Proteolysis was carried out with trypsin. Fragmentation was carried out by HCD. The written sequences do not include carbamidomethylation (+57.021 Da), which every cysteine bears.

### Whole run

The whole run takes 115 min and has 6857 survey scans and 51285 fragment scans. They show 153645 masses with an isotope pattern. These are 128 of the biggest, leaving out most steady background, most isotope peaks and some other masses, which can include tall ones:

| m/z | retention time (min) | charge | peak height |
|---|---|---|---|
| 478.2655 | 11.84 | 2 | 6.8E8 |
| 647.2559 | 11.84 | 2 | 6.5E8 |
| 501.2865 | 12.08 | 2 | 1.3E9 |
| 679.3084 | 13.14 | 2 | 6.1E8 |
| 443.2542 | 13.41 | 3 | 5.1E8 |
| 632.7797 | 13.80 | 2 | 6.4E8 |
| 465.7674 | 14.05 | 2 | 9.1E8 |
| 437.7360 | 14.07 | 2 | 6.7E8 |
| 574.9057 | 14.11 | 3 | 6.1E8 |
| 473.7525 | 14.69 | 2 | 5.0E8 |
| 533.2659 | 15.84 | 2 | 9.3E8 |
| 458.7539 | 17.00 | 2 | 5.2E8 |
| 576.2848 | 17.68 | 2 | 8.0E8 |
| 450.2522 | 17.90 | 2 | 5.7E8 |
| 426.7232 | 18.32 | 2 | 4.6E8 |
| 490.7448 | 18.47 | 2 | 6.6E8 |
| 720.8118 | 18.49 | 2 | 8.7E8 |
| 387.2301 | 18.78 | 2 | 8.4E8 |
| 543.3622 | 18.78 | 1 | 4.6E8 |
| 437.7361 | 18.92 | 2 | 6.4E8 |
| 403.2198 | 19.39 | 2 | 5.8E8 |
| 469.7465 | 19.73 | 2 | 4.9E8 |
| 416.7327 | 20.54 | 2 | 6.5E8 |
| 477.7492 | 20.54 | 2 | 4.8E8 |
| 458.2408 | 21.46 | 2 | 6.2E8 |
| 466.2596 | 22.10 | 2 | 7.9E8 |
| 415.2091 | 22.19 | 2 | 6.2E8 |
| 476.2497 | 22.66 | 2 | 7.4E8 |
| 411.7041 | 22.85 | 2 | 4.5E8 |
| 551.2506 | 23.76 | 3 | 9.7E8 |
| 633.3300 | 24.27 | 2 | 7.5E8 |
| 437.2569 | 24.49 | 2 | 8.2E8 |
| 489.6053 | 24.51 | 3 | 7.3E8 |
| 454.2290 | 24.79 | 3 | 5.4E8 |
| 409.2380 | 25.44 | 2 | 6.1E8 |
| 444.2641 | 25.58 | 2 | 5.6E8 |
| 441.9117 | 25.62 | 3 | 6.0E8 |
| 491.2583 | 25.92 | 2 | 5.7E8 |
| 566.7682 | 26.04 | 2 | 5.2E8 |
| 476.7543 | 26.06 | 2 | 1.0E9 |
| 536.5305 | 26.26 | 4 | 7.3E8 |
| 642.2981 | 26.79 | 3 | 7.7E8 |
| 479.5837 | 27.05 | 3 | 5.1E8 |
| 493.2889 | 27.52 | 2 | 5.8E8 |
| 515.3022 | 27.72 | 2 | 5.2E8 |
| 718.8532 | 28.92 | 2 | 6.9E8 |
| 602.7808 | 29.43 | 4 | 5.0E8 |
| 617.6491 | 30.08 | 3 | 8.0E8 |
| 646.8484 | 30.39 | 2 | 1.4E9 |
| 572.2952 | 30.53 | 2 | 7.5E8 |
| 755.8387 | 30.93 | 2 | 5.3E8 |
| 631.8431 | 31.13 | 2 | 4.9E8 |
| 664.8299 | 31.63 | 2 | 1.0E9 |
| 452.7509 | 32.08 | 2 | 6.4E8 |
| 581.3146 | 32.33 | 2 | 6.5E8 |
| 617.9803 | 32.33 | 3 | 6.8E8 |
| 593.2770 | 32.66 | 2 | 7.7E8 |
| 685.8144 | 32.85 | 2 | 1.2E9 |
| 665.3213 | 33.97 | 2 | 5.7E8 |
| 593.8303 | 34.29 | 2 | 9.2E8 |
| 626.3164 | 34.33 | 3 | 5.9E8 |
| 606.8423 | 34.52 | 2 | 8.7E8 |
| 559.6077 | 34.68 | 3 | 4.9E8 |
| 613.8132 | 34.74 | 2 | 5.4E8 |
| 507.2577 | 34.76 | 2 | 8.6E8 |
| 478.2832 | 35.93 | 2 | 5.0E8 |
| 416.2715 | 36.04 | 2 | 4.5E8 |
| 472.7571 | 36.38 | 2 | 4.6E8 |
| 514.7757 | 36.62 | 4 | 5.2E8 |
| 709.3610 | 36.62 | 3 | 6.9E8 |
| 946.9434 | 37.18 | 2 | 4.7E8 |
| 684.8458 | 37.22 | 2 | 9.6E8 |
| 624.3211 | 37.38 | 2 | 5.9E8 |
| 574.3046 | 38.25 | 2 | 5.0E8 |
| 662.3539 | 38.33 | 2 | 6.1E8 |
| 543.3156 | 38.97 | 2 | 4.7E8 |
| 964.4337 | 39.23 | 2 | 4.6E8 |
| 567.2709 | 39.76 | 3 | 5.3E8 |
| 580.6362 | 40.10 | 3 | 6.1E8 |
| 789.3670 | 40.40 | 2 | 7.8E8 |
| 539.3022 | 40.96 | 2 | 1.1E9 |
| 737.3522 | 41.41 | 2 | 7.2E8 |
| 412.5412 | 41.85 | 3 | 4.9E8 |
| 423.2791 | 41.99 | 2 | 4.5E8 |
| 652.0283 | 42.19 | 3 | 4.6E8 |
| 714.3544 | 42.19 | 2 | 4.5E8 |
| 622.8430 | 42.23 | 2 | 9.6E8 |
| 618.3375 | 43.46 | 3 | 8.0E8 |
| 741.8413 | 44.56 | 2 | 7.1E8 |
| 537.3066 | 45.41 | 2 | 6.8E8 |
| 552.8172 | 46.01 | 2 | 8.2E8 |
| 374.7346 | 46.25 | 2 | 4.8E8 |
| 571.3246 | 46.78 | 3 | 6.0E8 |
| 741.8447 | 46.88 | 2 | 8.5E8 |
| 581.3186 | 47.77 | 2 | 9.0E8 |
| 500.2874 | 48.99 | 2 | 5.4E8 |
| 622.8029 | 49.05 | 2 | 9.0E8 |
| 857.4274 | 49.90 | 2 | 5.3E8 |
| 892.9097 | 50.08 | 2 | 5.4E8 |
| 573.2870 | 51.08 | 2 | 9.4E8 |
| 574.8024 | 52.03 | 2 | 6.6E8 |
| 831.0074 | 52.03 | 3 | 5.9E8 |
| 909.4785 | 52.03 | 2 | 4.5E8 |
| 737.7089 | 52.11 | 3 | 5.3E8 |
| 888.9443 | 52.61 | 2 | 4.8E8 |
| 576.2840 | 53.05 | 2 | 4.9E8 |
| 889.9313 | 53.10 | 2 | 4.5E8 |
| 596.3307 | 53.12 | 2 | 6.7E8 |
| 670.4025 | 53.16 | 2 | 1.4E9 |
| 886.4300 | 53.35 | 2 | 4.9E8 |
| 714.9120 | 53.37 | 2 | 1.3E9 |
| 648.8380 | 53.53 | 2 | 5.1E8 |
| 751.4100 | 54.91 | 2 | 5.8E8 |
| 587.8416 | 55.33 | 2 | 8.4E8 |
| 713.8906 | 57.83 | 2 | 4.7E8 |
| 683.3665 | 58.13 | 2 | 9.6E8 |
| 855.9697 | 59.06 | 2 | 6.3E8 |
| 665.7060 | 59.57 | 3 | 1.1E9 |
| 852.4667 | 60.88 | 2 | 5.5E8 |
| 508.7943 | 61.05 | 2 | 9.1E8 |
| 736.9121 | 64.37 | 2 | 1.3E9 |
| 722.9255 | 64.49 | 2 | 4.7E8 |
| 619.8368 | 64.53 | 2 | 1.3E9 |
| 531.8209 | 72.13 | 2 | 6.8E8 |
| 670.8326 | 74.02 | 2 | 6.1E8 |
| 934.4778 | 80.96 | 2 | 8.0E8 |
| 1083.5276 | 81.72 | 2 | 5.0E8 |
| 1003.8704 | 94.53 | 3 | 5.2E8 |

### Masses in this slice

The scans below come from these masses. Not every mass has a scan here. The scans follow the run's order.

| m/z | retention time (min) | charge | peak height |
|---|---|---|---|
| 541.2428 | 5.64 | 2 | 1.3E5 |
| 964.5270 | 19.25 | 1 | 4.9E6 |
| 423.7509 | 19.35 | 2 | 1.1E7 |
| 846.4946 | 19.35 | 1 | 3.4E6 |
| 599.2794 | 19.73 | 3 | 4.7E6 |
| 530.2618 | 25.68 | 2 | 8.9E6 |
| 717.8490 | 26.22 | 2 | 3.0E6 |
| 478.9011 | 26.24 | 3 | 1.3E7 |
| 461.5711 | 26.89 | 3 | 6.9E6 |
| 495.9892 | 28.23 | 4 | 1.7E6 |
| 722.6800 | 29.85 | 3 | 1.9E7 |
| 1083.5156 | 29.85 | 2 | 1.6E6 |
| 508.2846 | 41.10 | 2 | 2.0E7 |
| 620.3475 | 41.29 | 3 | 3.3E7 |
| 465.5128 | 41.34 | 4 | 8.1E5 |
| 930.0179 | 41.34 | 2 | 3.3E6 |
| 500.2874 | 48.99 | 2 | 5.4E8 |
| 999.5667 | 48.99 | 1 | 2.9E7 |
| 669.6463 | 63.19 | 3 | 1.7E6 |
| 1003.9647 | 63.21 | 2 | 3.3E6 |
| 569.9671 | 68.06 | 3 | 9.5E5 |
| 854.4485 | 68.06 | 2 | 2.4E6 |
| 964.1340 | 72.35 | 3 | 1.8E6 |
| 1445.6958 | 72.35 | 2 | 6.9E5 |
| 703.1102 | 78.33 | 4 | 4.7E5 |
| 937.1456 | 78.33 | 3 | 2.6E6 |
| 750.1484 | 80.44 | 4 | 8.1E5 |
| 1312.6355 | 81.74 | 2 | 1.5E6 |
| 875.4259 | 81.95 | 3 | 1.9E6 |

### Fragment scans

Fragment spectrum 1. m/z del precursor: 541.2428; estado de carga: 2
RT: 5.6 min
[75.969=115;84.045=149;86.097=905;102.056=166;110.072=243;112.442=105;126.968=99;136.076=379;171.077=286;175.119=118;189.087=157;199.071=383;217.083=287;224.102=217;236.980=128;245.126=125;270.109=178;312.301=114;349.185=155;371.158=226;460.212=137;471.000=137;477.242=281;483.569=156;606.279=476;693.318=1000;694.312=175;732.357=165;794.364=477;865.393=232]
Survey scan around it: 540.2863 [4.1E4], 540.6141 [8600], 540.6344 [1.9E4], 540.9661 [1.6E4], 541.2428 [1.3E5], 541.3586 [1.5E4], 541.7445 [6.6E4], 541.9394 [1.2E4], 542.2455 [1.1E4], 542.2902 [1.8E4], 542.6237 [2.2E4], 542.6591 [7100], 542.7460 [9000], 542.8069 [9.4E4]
Assignment: ESATSEQSSR
Posterior probability: 99%
Ions assigned: 693.318 (y6) | 794.364 (y7) | 606.279 (y5) | 199.071 (b2-H2O) | 217.083 (b2) | 477.242 (y4) | 865.393 (y8) | 371.158 (b4-H2O) | 270.109 (b3-H2O) | 102.056 (a1) | 189.087 (a2) | 349.185 (y3) | 84.045 (imm. E-H2O) | 460.212 (y4-NH3) | 245.126 (y2-NH3) | 175.119 (y1)

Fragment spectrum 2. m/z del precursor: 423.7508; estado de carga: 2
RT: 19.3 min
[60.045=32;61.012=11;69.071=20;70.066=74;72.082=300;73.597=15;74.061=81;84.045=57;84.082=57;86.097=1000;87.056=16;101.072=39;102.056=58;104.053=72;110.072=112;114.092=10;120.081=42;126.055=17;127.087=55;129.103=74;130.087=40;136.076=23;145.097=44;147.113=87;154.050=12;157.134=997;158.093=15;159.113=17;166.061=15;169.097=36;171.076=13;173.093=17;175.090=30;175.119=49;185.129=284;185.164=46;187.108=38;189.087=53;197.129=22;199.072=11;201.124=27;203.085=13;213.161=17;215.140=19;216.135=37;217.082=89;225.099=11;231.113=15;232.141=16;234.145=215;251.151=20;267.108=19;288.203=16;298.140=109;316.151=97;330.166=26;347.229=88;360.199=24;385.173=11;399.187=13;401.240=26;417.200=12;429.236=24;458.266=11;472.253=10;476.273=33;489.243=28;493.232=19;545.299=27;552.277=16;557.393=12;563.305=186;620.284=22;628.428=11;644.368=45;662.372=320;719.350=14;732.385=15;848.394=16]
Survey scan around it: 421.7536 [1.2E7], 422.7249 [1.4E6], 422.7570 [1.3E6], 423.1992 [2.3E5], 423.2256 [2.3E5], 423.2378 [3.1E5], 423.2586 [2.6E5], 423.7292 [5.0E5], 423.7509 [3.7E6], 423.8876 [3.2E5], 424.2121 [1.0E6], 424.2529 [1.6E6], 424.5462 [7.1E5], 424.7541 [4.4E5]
Assignment: AIVSEISK
Posterior probability: 99%
Ions assigned: 86.097 (imm. L/I) | 157.134 (a2) | 662.372 (y6) | 72.082 (imm. V) | 185.129 (b2) | 234.145 (y2) | 563.305 (y5) | 298.140 (internal-VSE-H2O) | 316.151 (internal-VSE) | 217.082 (internal-SE) | 347.229 (y3) | 147.113 (y1) | 129.103 (y1-H2O) | 102.056 (imm. E) | 84.082 (imm. K-NH3) | 84.045 (imm. E-H2O) | 189.087 (internal-SE-CO) | 185.164 (internal-IV-CO) | 644.368 (y6-H2O) | 130.087 (y1-NH3) | 187.108 (internal-VS) | 216.135 (y2-H2O) | 169.097 (internal-VS-H2O) | 476.273 (y4) | 60.045 (imm. S) | 201.124 (internal-IS) | 545.299 (y5-H2O) | 330.166 (internal-SEI) | 429.236 (internal-IVSE) | 159.113 (internal-VS-CO) | 213.161 (internal-IV) | 417.200 (internal-SEIS) | 458.266 (y4-H2O) | 199.072 (internal-SE-H2O)

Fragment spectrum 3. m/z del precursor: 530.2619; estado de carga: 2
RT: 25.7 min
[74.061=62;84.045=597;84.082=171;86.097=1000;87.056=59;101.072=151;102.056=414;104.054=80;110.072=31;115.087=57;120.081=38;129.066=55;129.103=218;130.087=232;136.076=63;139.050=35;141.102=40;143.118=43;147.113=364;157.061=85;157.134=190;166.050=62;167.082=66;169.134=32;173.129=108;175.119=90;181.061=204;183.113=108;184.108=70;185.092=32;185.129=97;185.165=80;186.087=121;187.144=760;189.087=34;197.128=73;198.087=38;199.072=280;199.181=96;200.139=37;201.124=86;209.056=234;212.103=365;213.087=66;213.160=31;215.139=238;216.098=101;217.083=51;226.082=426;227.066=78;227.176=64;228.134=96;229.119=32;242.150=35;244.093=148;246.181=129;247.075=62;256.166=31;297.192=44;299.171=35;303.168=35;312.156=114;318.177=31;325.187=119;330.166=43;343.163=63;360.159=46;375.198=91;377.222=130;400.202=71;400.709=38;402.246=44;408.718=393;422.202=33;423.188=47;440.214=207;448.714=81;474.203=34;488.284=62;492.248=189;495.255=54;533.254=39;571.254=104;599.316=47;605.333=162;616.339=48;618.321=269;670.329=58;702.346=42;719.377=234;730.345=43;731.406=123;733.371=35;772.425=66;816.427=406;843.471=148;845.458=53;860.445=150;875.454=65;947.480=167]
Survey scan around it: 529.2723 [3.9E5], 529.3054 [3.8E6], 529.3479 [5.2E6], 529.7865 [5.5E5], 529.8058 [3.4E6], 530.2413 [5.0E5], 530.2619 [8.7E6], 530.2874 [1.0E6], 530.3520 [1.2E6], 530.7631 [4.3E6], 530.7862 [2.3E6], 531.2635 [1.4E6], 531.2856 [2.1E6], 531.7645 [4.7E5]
Assignment: ENPNIDMVK
Posterior probability: 99%
Ions assigned: 86.097 (imm. L/I) | 84.045 (imm. E-H2O) | 226.082 (b2-H2O) | 102.056 (a1) | 816.427 (y7) | 408.718 (y7++) | 147.113 (y1) | 719.377 (y6) | 130.087 (y1-NH3) | 129.103 (y1-H2O) | 440.214 (internal-PNID) | 492.248 (y4) | 84.082 (imm. K-NH3) | 605.333 (y5) | 244.093 (b2) | 377.222 (y3) | 246.181 (y2) | 325.187 (internal-PNI) | 571.254 (internal-PNIDM) | 216.098 (a2) | 104.054 (imm. M) | 227.066 (b2-NH3) | 400.202 (y7-NH3++) | 343.163 (internal-NID) | 87.056 (imm. N) | 360.159 (internal-IDM) | 702.346 (y6-NH3) | 303.168 (y5++) | 474.203 (internal-NIDM)

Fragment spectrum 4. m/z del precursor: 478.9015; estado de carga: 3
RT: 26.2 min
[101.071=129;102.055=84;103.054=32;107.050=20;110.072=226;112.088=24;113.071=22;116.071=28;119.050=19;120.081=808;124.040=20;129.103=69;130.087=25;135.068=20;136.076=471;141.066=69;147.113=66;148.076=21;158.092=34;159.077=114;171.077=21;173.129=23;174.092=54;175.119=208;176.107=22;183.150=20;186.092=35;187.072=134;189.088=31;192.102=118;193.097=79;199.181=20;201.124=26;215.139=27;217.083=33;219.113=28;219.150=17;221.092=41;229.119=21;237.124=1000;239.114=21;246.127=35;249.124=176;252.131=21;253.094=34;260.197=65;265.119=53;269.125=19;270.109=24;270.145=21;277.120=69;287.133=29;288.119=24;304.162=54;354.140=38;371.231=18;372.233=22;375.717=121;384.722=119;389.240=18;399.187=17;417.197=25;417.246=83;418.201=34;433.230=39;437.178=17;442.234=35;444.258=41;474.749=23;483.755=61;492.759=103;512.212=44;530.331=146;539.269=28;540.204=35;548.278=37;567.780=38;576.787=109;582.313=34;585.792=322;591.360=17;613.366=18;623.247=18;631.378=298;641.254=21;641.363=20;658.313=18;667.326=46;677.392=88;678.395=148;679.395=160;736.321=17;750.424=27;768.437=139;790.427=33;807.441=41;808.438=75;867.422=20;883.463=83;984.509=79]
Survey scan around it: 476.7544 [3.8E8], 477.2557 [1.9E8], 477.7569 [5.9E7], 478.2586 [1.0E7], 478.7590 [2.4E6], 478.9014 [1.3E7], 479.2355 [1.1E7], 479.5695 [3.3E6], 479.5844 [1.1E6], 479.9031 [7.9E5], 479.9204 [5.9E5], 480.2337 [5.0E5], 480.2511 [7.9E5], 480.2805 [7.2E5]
Assignment: TYGETDHTLLER
Posterior probability: 99%
Ions assigned: 237.124 (a2) | 136.076 (imm. Y) | 585.792 (y10++) | 631.378 (y5) | 110.072 (imm. H) | 175.119 (y1) | 530.331 (y4) | 768.437 (y6) | 187.072 (internal-GE) | 375.717 (y6-H2O++) | 384.722 (y6++) | 159.077 (internal-GE-CO) | 576.787 (y10-H2O++) | 492.759 (y8++) | 102.055 (imm. E) | 417.246 (y3) | 883.463 (y7) | 193.097 (internal-YG-CO) | 984.509 (y8) | 483.755 (y8-H2O++) | 304.162 (y2) | 265.119 (b2) | 667.326 (y11++) | 221.092 (internal-YG) | 433.230 (y7-H2O++) | 354.140 (internal-TDH) | 548.278 (y9-H2O++) | 442.234 (y7++) | 158.092 (y1-NH3) | 253.094 (internal-DH) | 217.083 (internal-TD) | 189.088 (internal-TD-CO) | 287.133 (y2-NH3) | 750.424 (y6-H2O) | 215.139 (internal-TL) | 112.088 (imm. R-NH3) | 288.119 (internal-GET) | 270.109 (internal-GET-H2O) | 239.114 (internal-HT) | 658.313 (y11-H2O++) | 613.366 (y5-H2O)

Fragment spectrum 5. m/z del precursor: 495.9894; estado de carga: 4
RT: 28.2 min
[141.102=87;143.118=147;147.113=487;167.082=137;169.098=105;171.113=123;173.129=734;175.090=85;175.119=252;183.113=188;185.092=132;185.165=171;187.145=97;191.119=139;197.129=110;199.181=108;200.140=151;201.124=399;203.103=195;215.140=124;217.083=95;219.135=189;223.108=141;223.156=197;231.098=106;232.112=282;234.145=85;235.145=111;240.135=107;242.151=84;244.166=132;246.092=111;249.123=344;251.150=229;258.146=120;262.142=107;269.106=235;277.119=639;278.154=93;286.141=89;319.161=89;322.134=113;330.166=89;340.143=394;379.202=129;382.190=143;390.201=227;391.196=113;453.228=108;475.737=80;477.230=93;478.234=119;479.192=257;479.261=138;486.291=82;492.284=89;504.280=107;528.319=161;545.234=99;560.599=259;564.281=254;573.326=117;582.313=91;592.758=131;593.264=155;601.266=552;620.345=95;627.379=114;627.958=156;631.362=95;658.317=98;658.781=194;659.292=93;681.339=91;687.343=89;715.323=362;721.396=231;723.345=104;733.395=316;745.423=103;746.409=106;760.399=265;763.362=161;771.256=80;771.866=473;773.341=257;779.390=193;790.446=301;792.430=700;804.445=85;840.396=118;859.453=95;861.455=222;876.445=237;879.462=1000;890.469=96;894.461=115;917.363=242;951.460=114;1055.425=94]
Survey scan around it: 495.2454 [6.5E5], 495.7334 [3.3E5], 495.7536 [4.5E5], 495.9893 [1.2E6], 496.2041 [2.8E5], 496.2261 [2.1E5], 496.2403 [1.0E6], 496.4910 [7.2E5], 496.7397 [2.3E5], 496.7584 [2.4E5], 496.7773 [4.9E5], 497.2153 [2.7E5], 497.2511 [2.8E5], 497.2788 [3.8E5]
Assignment: VAMHLIDQRPPEDCGDK
Posterior probability: 99%
Ions assigned: 601.266 (y10++) | 147.113 (y1) | 771.866 (y13++) | 340.143 (internal-AMH) | 715.323 (y12++) | 560.599 (y14+++) | 479.192 (y4) | 917.363 (y8) | 658.781 (y11++) | 627.958 (y16+++) | 593.264 (y10-NH3++ 13C) | 143.118 (a2) | 382.190 (internal-MHL) | 479.261 (internal-HLID) | 592.758 (y10-NH3++) | 171.113 (b2) | 840.396 (y14++) | 453.228 (internal-AMHL) | 262.142 (y2) | 319.161 (y3)

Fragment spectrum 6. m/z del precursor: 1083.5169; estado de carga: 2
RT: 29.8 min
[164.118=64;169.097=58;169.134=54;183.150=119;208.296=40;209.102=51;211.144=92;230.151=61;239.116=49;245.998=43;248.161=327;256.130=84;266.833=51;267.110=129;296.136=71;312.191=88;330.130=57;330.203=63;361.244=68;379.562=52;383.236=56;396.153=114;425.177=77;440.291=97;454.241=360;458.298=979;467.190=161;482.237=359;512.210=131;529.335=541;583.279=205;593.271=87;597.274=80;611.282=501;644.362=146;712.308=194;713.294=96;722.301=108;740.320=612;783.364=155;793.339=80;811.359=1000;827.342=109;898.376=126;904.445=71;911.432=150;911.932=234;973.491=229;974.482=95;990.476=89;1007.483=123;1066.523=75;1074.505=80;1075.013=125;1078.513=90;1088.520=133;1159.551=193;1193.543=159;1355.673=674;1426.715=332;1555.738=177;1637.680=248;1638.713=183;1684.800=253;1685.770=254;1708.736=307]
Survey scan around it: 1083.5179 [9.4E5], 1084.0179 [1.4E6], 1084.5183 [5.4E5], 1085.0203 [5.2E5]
Assignment: VSSAHEEAPVADAEEDAPLTK
Posterior probability: 99%
Ions assigned: 811.359 (b8) | 458.298 (y4) | 1355.673 (y13) | 740.320 (b7) | 529.335 (y5) | 611.282 (b6) | 454.241 (a5) | 482.237 (b5) | 1426.715 (y14) | 248.161 (y2) | 1708.736 (b17) | 1684.800 (y16) | 1637.680 (b16) | 911.932 (y17++ 13C) | 973.491 (y9) | 1159.551 (y11) | 1555.738 (y15) | 467.190 (internal-AHEE) | 1193.543 (b12) | 783.364 (a8) | 911.432 (y17++) | 644.362 (y6) | 1088.520 (y10) | 267.110 (internal-HE) | 1075.013 (p-NH3++) | 1007.483 (b10) | 183.150 (internal-PL-CO) | 396.153 (internal-HEE) | 722.301 (b7-H2O) | 440.291 (y4-H2O) | 211.144 (internal-PL) | 1078.513 (b11) | 990.476 (y19++) | 312.191 (internal-PLT) | 593.271 (b6-H2O) | 256.130 (b3-H2O) | 793.339 (b8-H2O) | 597.274 (b12++) | 1074.505 (p-H2O++) | 425.177 (internal-SAHE) | 296.136 (internal-SAH) | 361.244 (y3) | 230.151 (y2-H2O) | 169.097 (b2-H2O) | 330.130 (internal-EEA) | 209.102 (internal-AH) | 239.116 (internal-HE-CO)

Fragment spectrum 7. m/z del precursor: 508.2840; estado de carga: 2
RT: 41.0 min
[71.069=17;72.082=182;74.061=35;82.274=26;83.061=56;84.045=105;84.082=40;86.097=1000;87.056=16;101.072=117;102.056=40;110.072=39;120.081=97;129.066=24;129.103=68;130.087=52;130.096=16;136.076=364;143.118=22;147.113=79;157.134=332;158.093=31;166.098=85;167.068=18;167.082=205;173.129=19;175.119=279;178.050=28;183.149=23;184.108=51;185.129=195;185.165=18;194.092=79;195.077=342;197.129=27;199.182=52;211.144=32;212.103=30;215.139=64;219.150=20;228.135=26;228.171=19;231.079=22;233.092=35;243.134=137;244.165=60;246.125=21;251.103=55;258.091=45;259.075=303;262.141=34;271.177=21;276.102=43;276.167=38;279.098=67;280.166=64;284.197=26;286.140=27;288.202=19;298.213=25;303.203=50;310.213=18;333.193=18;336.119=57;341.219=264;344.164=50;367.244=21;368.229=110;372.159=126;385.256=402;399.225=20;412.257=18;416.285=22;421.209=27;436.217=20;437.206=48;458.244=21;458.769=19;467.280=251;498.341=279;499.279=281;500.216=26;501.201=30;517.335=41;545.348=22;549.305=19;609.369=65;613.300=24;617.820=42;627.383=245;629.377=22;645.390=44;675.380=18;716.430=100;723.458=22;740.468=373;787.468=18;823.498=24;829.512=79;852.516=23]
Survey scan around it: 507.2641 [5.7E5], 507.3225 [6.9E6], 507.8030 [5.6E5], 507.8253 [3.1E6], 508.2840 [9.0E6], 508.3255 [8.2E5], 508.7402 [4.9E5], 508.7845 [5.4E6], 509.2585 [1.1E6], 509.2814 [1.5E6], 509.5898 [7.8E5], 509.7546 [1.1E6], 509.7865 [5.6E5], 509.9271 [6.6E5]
Assignment: QM[Oxidation]LELPLR
Posterior probability: 99%
Ions assigned: 86.097 (imm. L/I) | 385.256 (y3) | 740.468 (y6) | 259.075 (b2-NH3) | 499.279 (p-H2O++) | 498.341 (y4) | 175.119 (y1) | 627.383 (y5) | 243.134 (internal-LE) | 372.159 (b3-NH3) | 101.072 (a1) | 368.229 (y3-NH3) | 84.045 (imm. E-H2O) | 609.369 (y5-H2O) | 215.139 (internal-LE-CO) | 258.091 (b2-H2O) | 276.102 (b2) | 102.056 (imm. E) | 211.144 (internal-LP) | 158.093 (y1-NH3) | 501.201 (b4-NH3) | 212.103 (b2-CH4SO) | 500.216 (b4-H2O) | 613.300 (b5-H2O) | 183.149 (internal-LP-CO) | 271.177 (y2-NH3) | 367.244 (y3-H2O) | 288.202 (y2)

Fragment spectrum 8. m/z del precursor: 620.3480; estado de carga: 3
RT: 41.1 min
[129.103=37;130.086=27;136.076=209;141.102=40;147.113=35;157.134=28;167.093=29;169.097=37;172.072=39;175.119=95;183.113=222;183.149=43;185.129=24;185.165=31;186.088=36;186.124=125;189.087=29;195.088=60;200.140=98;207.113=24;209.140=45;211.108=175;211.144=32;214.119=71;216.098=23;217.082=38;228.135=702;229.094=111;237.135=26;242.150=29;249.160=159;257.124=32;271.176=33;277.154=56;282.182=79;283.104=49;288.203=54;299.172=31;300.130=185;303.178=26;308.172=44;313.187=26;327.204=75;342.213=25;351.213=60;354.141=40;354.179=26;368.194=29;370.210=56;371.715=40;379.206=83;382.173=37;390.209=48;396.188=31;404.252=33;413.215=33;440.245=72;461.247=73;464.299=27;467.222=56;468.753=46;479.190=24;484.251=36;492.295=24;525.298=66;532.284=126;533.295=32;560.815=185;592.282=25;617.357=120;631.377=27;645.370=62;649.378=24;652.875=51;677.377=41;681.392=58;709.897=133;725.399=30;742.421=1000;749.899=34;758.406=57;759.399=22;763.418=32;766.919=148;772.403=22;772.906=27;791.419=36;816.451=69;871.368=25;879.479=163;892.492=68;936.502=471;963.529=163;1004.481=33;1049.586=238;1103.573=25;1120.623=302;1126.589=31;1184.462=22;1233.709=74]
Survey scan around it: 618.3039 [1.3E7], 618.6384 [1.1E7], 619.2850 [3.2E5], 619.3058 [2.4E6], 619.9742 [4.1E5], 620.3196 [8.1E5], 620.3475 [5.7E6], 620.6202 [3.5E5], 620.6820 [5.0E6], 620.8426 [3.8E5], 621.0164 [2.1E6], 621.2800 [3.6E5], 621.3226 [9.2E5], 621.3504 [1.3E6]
Assignment: LNVNGGAIALGHPLAASGAR
Posterior probability: 99%
Ions assigned: 742.421 (y8) | 228.135 (b2) | 936.502 (y10) | 1120.623 (y12) | 1049.586 (y11) | 300.130 (internal-NGGA) | 560.815 (y12++) | 211.108 (b2-NH3) | 879.479 (y9) | 963.529 (b11-NH3) | 766.919 (y17++) | 709.897 (y16++) | 532.284 (y6) | 186.124 (internal-NV-CO) | 617.357 (y13++) | 229.094 (internal-NGG) | 200.140 (a2) | 175.119 (y1) | 379.206 (internal-ALGH) | 282.182 (internal-PLA) | 327.204 (b3) | 1233.709 (y13) | 461.247 (y5) | 440.245 (y9++) | 214.119 (internal-NV) | 816.451 (y18++) | 525.298 (y11++) | 645.370 (y7) | 195.088 (internal-GH) | 681.392 (y15++) | 758.406 (y17-NH3++) | 652.875 (y14++) | 390.209 (y4) | 468.753 (y10++) | 308.172 (internal-LGH) | 183.149 (internal-PL-CO) | 371.715 (y8++) | 172.072 (internal-NG) | 186.088 (internal-GGA) | 211.144 (internal-PL) | 299.172 (internal-GGAI) | 725.399 (y8-NH3) | 167.093 (internal-GH-CO) | 242.150 (internal-GAI) | 157.134 (internal-AI-CO) | 313.187 (internal-GAIA) | 303.178 (y3) | 185.129 (internal-AI) | 216.098 (internal-ASG)

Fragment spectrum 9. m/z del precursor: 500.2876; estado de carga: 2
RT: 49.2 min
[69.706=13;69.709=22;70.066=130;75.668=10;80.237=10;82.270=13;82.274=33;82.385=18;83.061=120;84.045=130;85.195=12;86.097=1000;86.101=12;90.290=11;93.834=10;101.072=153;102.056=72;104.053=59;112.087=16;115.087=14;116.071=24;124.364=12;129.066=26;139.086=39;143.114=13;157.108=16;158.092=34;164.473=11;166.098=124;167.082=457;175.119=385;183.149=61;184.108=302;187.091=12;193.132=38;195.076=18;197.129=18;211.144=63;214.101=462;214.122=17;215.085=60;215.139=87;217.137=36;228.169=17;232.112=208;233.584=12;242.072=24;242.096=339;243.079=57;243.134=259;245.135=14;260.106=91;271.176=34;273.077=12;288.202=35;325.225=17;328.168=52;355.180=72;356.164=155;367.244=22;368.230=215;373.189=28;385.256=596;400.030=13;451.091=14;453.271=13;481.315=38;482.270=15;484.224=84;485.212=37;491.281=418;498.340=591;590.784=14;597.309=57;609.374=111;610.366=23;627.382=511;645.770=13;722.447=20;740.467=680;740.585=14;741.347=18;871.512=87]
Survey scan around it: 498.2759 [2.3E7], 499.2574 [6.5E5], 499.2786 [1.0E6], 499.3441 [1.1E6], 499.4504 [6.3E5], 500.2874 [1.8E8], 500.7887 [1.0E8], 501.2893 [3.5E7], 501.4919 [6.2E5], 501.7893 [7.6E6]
Against scan 7, this peptide measures about 15.99 Da lighter. Recurring here: scan 7's y1, y2, y3, y4, y5 and y6. Moved by the same mass: that scan's b2 to 260.106.
Assignment: QMLELPLR
Posterior probability: 99%
Ions assigned: 86.097 (imm. L/I) | 740.467 (y6) | 385.256 (y3) | 498.340 (y4) | 627.382 (y5) | 491.281 (p-H2O++) | 175.119 (y1) | 242.096 (b2-H2O) | 243.134 (internal-LE) | 368.230 (y3-NH3) | 232.112 (a2) | 356.164 (b3-NH3) | 101.072 (a1) | 70.066 (imm. P) | 84.045 (imm. E-H2O) | 609.374 (y5-H2O) | 260.106 (b2) | 215.139 (internal-LE-CO) | 871.512 (y7) | 484.224 (b4-H2O) | 102.056 (imm. E) | 355.180 (b3-H2O) | 211.144 (internal-LP) | 183.149 (internal-LP-CO) | 104.053 (imm. M) | 243.079 (b2-NH3) | 597.309 (b5-H2O) | 481.315 (y4-NH3) | 288.202 (y2) | 158.092 (y1-NH3) | 271.176 (y2-NH3) | 373.189 (b3) | 367.244 (y3-H2O) | 112.087 (imm. R-NH3) | 157.108 (y1-H2O) | 453.271 (internal-LELP)

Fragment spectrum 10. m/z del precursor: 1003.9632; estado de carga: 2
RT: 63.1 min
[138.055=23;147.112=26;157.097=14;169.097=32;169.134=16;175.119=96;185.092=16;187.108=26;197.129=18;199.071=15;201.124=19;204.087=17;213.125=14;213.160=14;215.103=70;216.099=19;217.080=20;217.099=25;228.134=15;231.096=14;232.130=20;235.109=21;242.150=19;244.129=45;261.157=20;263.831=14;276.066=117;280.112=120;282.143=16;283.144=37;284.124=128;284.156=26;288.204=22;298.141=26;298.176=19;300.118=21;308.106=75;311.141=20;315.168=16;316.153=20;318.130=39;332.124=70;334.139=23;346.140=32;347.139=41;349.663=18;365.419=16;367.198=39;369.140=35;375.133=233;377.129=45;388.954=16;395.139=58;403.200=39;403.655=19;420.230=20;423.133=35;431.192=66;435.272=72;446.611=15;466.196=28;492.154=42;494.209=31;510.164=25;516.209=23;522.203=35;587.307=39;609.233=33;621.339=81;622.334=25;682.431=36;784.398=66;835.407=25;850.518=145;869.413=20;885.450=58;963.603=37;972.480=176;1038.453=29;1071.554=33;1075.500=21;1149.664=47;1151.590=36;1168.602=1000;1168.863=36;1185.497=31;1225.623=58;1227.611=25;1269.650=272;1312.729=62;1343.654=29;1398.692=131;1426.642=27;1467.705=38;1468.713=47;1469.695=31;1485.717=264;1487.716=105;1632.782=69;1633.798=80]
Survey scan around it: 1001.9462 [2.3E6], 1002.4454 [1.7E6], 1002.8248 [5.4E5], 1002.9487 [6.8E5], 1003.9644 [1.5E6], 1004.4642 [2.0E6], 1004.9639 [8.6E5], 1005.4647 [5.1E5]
Assignment: VDCFSETPVSTYGEFLR
Posterior probability: 99%
Ions assigned: 1168.602 (y10) | 1269.650 (y11) | 1485.717 (y13) | 375.133 (b3) | 972.480 (y8) | 1398.692 (y12) | 280.112 (internal-CF-CO) | 276.066 (internal-DC) | 175.119 (y1) | 621.339 (y5) | 1633.798 (y14 13C) | 308.106 (internal-CF) | 435.272 (y3) | 215.103 (b2) | 1632.782 (y14) | 784.398 (y6) | 395.139 (internal-CFS) | 885.450 (y7) | 1468.713 (y13-H2O 13C) | 377.129 (internal-CFS-H2O) | 347.139 (a3) | 318.130 (internal-SET) | 1467.705 (y13-H2O) | 522.203 (b4) | 423.133 (internal-DCF) | 609.233 (b5) | 1071.554 (y9) | 494.209 (a4) | 187.108 (a2) | 217.099 (internal-FS-H2O) | 510.164 (internal-DCFS) | 334.139 (internal-GEF) | 288.204 (y2) | 235.109 (internal-FS) | 300.118 (internal-SET-H2O) | 217.080 (internal-SE) | 298.176 (internal-TPV) | 197.129 (internal-PV) | 169.134 (internal-PV-CO) | 199.071 (internal-SE-H2O) | 231.096 (internal-ET)

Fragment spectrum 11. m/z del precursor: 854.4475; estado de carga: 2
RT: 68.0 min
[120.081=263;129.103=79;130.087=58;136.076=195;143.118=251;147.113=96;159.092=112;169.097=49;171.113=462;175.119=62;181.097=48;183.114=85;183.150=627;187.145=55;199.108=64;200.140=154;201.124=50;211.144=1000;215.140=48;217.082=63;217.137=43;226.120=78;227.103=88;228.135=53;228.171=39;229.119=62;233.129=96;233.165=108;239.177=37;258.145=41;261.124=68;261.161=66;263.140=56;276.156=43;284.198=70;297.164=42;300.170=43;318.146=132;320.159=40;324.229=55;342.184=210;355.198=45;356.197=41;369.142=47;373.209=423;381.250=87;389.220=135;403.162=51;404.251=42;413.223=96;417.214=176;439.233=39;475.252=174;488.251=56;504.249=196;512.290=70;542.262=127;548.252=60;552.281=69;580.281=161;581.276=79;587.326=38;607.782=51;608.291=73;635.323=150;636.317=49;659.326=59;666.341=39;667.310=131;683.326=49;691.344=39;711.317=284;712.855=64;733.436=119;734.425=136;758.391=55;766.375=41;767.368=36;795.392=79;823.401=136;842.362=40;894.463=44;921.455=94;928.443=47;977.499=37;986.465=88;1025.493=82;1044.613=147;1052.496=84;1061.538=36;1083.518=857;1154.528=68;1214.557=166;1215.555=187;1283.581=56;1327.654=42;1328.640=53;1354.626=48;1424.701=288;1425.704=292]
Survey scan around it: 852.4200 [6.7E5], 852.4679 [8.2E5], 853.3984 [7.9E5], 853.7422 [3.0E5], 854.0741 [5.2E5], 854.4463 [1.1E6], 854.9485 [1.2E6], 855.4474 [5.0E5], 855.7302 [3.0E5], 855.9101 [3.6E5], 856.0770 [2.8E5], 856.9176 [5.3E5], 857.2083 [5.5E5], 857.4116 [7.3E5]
Assignment: AVIPLMPYGVYMPEK
Posterior probability: 99%
Ions assigned: 1083.518 (y9) | 171.113 (b2) | 373.209 (y3) | 1425.704 (y12 13C) | 1424.701 (y12) | 711.317 (internal-PYGVYM) | 143.118 (a2) | 342.184 (internal-PLM) | 504.249 (y4) | 136.076 (imm. Y) | 1215.555 (y10 13C) | 417.214 (internal-PYGV) | 1214.557 (y10) | 580.281 (internal-PYGVY) | 823.401 (y7) | 318.146 (internal-PYG) | 667.310 (y5) | 542.262 (y9++) | 147.113 (y1) | 986.465 (y8) | 381.250 (b4) | 129.103 (y1-H2O) | 284.198 (b3) | 712.855 (y12++) | 659.326 (internal-PLMPYG) | 130.087 (y1-NH3) | 324.229 (internal-IPL) | 607.782 (y10++) | 355.198 (y3-H2O) | 276.156 (y2) | 1327.654 (y11) | 766.375 (y6) | 258.145 (y2-H2O) | 320.159 (internal-YGV)

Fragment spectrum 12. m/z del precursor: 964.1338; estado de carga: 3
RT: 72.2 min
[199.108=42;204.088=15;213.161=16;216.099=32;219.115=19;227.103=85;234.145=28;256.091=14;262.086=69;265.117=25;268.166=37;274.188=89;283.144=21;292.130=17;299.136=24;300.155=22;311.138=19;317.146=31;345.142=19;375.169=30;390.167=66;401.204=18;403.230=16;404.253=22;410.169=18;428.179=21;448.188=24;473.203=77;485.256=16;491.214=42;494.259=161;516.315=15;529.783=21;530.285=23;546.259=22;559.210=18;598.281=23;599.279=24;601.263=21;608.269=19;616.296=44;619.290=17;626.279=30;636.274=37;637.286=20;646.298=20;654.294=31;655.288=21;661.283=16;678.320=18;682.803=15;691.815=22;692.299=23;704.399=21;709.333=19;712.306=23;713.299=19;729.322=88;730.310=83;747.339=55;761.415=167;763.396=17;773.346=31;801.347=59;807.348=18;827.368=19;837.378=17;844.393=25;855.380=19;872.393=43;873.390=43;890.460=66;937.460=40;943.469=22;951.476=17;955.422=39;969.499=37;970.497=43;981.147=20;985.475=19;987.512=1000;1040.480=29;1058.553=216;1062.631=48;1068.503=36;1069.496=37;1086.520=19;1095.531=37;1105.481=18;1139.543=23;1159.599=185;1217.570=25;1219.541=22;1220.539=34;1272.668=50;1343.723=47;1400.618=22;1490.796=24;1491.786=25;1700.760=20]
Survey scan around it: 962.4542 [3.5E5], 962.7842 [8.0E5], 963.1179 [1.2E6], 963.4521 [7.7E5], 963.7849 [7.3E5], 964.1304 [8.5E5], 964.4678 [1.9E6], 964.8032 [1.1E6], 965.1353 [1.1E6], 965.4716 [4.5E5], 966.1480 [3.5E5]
Assignment: GIETNTMPEYTYFALTAPEGSTIEVR
Posterior probability: 99%
Ions assigned: 987.512 (y9) | 1058.553 (y10) | 1159.599 (y11) | 761.415 (y7) | 494.259 (y9++) | 274.188 (y2) | 729.322 (b7-H2O) | 227.103 (internal-PE) | 730.310 (b7-NH3) | 890.460 (y8) | 390.167 (internal-PEY) | 801.347 (internal-PEYTYF) | 747.339 (b7) | 1272.668 (y12) | 1343.723 (y13) | 616.296 (b6) | 970.497 (y9-NH3) | 199.108 (internal-PE-CO) | 491.214 (internal-PEYT) | 955.422 (b9-H2O) | 969.499 (y9-H2O) | 216.099 (internal-TN) | 317.146 (internal-TNT) | 265.117 (internal-YT) | 844.393 (b8) | 1490.796 (y14) | 448.188 (internal-TNTM) | 299.136 (internal-TNT-H2O) | 530.285 (y10++ 13C) | 598.281 (b6-H2O) | 1400.618 (b12) | 300.155 (b3) | 1219.541 (b11-H2O) | 529.783 (y10++) | 283.144 (internal-YF-CO) | 704.399 (y6) | 345.142 (internal-ETN) | 219.115 (internal-FA) | 827.368 (b8-NH3) | 311.138 (internal-YF) | 401.204 (b4) | 485.256 (y9-H2O++) | 403.230 (y3) | 516.315 (y4)

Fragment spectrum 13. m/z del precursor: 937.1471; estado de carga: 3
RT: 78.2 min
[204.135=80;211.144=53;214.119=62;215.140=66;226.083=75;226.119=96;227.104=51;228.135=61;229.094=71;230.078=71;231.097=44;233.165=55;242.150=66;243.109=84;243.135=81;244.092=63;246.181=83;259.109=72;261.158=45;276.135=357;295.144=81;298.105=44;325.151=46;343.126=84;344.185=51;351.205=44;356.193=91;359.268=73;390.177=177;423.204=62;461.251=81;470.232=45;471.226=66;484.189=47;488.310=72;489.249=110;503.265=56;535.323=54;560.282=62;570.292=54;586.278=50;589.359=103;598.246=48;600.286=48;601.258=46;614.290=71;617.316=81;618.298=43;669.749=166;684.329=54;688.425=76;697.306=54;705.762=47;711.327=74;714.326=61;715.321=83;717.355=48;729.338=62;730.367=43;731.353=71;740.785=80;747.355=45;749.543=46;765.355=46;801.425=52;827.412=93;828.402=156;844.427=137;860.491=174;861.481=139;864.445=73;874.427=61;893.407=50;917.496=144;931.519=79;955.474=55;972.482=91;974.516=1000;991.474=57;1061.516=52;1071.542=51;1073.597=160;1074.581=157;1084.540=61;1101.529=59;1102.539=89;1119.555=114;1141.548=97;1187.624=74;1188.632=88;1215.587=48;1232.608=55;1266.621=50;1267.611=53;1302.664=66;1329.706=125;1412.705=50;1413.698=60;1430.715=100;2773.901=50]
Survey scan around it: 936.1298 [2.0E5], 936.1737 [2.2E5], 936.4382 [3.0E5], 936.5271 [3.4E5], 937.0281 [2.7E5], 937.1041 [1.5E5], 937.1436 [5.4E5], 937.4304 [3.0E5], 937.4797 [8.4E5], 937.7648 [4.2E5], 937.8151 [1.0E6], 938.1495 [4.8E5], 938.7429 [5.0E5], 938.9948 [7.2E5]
Assignment: FQNVQNIQFFIENNVGGGDVTELVK
Posterior probability: 99%
Ions assigned: 974.516 (y10) | 276.135 (b2) | 390.177 (b3) | 1073.597 (y11) | 917.496 (y9) | 844.427 (b7) | 1119.555 (b9) | 489.249 (b4) | 589.359 (y5) | 1430.715 (y14) | 827.412 (b7-NH3) | 972.482 (b8) | 356.193 (internal-QNI) | 1102.539 (b9-NH3) | 1188.632 (y12 13C) | 243.109 (internal-QN) | 246.181 (y2) | 461.251 (a4) | 295.144 (internal-FF) | 617.316 (b5) | 243.135 (internal-IE) | 688.425 (y6) | 226.083 (internal-EN-H2O) | 1187.624 (y12) | 359.268 (y3) | 488.310 (y4) | 259.109 (b2-NH3) | 731.353 (b6) | 230.078 (internal-GGD) | 229.094 (internal-NN) | 215.140 (internal-IE-CO) | 242.150 (internal-IQ) | 471.226 (b4-H2O) | 244.092 (internal-EN) | 214.119 (internal-NV) | 423.204 (internal-QFF) | 714.326 (b6-NH3) | 228.135 (internal-VQ) | 1413.698 (y14-NH3) | 1101.529 (b9-H2O) | 503.265 (internal-NIQF) | 955.474 (b8-NH3) | 233.165 (internal-FI-CO) | 344.185 (internal-TEL) | 1266.621 (b10) | 1412.705 (y14-H2O) | 600.286 (b5-NH3) | 261.158 (internal-FI) | 231.097 (internal-TE)

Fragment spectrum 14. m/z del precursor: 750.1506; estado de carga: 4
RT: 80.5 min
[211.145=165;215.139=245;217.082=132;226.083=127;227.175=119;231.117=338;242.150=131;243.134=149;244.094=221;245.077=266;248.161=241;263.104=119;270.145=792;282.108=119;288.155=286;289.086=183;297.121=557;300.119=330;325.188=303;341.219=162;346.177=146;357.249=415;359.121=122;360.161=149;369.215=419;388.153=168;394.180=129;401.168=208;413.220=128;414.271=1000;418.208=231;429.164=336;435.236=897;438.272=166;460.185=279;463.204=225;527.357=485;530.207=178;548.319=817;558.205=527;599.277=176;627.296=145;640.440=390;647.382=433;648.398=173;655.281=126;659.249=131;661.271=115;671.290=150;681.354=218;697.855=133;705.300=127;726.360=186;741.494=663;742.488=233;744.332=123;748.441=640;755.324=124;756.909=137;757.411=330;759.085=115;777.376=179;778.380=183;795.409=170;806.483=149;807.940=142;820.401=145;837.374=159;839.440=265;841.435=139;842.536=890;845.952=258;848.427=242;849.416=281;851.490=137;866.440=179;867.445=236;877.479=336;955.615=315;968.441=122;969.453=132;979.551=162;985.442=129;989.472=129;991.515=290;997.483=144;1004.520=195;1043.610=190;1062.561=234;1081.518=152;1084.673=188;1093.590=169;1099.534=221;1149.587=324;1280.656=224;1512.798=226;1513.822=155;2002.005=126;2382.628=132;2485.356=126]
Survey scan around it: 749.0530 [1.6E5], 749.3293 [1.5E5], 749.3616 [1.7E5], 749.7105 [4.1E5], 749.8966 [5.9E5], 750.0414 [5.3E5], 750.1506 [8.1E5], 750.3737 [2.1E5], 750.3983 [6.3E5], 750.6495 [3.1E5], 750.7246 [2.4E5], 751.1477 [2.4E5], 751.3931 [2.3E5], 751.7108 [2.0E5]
Assignment: TVSVPVQLNENAMTPSDEELTTLLGPLK with an M+1 precursor
Posterior probability: 80%
Ions assigned: 414.271 (y4) | 842.536 (y8) | 270.145 (b3-H2O) | 741.494 (y7) | 558.205 (internal-PSDEE) | 527.357 (y5) | 369.215 (b4-H2O) | 357.249 (y3) | 640.440 (y6) | 429.164 (internal-PSDE) | 300.119 (internal-PSD) | 757.411 (y14++ 13C) | 955.615 (y9) | 325.188 (internal-PVQ) | 288.155 (b3) | 1512.798 (y14) | 681.354 (internal-PVQLNE) | 401.168 (internal-TPSD) | 1084.673 (y10) | 438.272 (internal-PVQL) | 341.219 (internal-VQL) | 671.290 (internal-PSDEEL) | 806.483 (b8-H2O) | 756.909 (y14++) | 282.108 (internal-PSD-H2O)

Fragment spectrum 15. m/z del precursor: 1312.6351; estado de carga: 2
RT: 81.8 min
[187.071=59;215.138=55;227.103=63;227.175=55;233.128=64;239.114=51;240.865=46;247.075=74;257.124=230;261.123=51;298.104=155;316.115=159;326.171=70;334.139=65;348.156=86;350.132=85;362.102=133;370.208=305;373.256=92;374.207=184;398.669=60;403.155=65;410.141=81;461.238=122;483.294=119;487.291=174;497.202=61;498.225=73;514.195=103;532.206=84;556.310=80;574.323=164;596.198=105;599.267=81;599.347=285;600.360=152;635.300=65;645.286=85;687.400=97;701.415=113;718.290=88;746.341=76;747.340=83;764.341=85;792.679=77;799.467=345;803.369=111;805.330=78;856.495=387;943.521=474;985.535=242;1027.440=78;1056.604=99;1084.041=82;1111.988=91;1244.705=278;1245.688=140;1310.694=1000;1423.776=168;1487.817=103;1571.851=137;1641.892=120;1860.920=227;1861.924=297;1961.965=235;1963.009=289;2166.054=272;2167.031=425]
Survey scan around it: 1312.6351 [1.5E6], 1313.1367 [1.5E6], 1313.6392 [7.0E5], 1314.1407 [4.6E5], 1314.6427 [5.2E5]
Assignment: EGEFSLTGSDDEITSISPYLIITH
Posterior probability: 90%
Ions assigned: 943.521 (y8) | 856.495 (y7) | 370.208 (y3) | 1861.924 (y17 13C) | 1244.705 (y11) | 1961.965 (y18) | 257.124 (y2) | 1860.920 (y17) | 374.207 (internal-PYL) | 487.291 (internal-PYLI) | 316.115 (b3) | 298.104 (b3-H2O) | 461.238 (internal-ISPY) | 483.294 (y4) | 803.369 (b8-H2O) | 1056.604 (y9) | 348.156 (internal-SPY) | 645.286 (b6-H2O) | 764.341 (b7) | 532.206 (b5-H2O) | 746.341 (b7-H2O) | 334.139 (internal-GEF) | 187.071 (b2) | 239.114 (y2-H2O)

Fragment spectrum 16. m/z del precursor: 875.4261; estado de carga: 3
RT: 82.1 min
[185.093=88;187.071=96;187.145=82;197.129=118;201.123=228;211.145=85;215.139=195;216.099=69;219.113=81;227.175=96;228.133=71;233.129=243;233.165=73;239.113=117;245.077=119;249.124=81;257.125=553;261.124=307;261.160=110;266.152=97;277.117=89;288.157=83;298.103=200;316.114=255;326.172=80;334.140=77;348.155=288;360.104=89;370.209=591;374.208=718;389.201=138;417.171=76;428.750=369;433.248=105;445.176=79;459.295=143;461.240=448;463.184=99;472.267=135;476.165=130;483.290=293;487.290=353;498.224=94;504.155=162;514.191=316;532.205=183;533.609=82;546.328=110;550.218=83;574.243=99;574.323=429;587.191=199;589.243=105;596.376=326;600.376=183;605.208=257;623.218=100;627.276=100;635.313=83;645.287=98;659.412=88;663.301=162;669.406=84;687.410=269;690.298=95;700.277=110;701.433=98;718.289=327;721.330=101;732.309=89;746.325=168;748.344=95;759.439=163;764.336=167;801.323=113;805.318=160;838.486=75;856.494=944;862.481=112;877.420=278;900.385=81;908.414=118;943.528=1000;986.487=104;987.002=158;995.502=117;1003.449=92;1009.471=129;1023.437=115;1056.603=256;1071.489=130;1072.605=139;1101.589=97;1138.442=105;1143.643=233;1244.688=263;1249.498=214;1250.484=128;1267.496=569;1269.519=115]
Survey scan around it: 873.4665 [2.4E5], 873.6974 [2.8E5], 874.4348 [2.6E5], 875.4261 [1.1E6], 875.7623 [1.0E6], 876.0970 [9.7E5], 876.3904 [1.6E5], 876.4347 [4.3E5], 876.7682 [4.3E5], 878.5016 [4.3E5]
The same neutral mass as scan 15, at another charge and at about the same time. Shared peaks include that scan's b7, y2, y3, y4, y7, y8, y9 and y11.
Assignment: EGEFSLTGSDDEITSISPYLIITH
Posterior probability: 99%
Ions assigned: 943.528 (y8) | 856.494 (y7) | 374.208 (internal-PYL) | 370.209 (y3) | 1267.496 (b12) | 257.125 (y2) | 461.240 (internal-ISPY) | 428.750 (y7++) | 487.290 (internal-PYLI) | 596.376 (y5) | 261.124 (internal-PY) | 483.290 (y4) | 348.155 (internal-SPY) | 1244.688 (y11) | 1056.603 (y9) | 316.114 (b3) | 233.129 (internal-PY-CO) | 1143.643 (y10) | 201.123 (internal-SL) | 1249.498 (b12-H2O) | 298.103 (b3-H2O) | 215.139 (internal-LT) | 600.376 (internal-PYLII) | 532.205 (b5-H2O) | 764.336 (b7) | 759.439 (y6) | 663.301 (b6) | 389.201 (internal-TSIS) | 472.267 (y8++) | 245.077 (internal-DE) | 197.129 (internal-LT-H2O) | 239.113 (y2-H2O) | 1023.437 (b10) | 1138.442 (b11) | 463.184 (b4) | 645.287 (b6-H2O) | 187.071 (b2) | 227.175 (internal-LI) | 360.104 (internal-DDE) | 277.117 (internal-EF) | 185.093 (internal-SP) | 550.218 (b5) | 288.157 (internal-SIS) | 187.145 (internal-LT-CO) | 249.124 (internal-EF-CO) | 445.176 (b4-H2O) | 334.140 (internal-GEF) | 838.486 (y7-H2O)

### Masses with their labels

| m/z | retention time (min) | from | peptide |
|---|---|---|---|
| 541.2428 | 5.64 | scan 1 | ESATSEQSSR |
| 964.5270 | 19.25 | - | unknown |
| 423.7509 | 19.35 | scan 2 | AIVSEISK |
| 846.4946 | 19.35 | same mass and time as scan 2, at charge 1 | AIVSEISK |
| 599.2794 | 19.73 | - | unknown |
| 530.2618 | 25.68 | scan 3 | ENPNIDMVK |
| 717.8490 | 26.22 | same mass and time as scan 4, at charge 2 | TYGETDHTLLER |
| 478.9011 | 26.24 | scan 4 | TYGETDHTLLER |
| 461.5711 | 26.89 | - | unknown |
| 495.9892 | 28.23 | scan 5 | VAMHLIDQRPPEDCGDK |
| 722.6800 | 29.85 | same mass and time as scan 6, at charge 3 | VSSAHEEAPVADAEEDAPLTK |
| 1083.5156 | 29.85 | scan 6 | VSSAHEEAPVADAEEDAPLTK |
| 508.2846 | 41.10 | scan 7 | QM[Oxidation]LELPLR |
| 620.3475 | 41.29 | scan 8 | LNVNGGAIALGHPLAASGAR |
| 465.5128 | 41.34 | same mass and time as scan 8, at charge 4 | LNVNGGAIALGHPLAASGAR |
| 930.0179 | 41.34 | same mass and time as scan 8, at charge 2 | LNVNGGAIALGHPLAASGAR |
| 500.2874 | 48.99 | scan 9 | QMLELPLR |
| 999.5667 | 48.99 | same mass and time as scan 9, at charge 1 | QMLELPLR |
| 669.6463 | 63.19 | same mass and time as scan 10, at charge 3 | VDCFSETPVSTYGEFLR |
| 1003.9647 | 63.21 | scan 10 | VDCFSETPVSTYGEFLR |
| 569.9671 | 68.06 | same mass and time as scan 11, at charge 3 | AVIPLMPYGVYMPEK |
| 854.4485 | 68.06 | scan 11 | AVIPLMPYGVYMPEK |
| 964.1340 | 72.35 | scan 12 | GIETNTMPEYTYFALTAPEGSTIEVR |
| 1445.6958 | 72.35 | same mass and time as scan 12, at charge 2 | GIETNTMPEYTYFALTAPEGSTIEVR |
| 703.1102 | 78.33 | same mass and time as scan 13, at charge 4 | FQNVQNIQFFIENNVGGGDVTELVK |
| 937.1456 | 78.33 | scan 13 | FQNVQNIQFFIENNVGGGDVTELVK |
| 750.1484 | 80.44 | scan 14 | TVSVPVQLNENAMTPSDEELTTLLGPLK with an M+1 precursor (uncertain) |
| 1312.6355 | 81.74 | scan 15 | EGEFSLTGSDDEITSISPYLIITH |
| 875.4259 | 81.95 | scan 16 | EGEFSLTGSDDEITSISPYLIITH |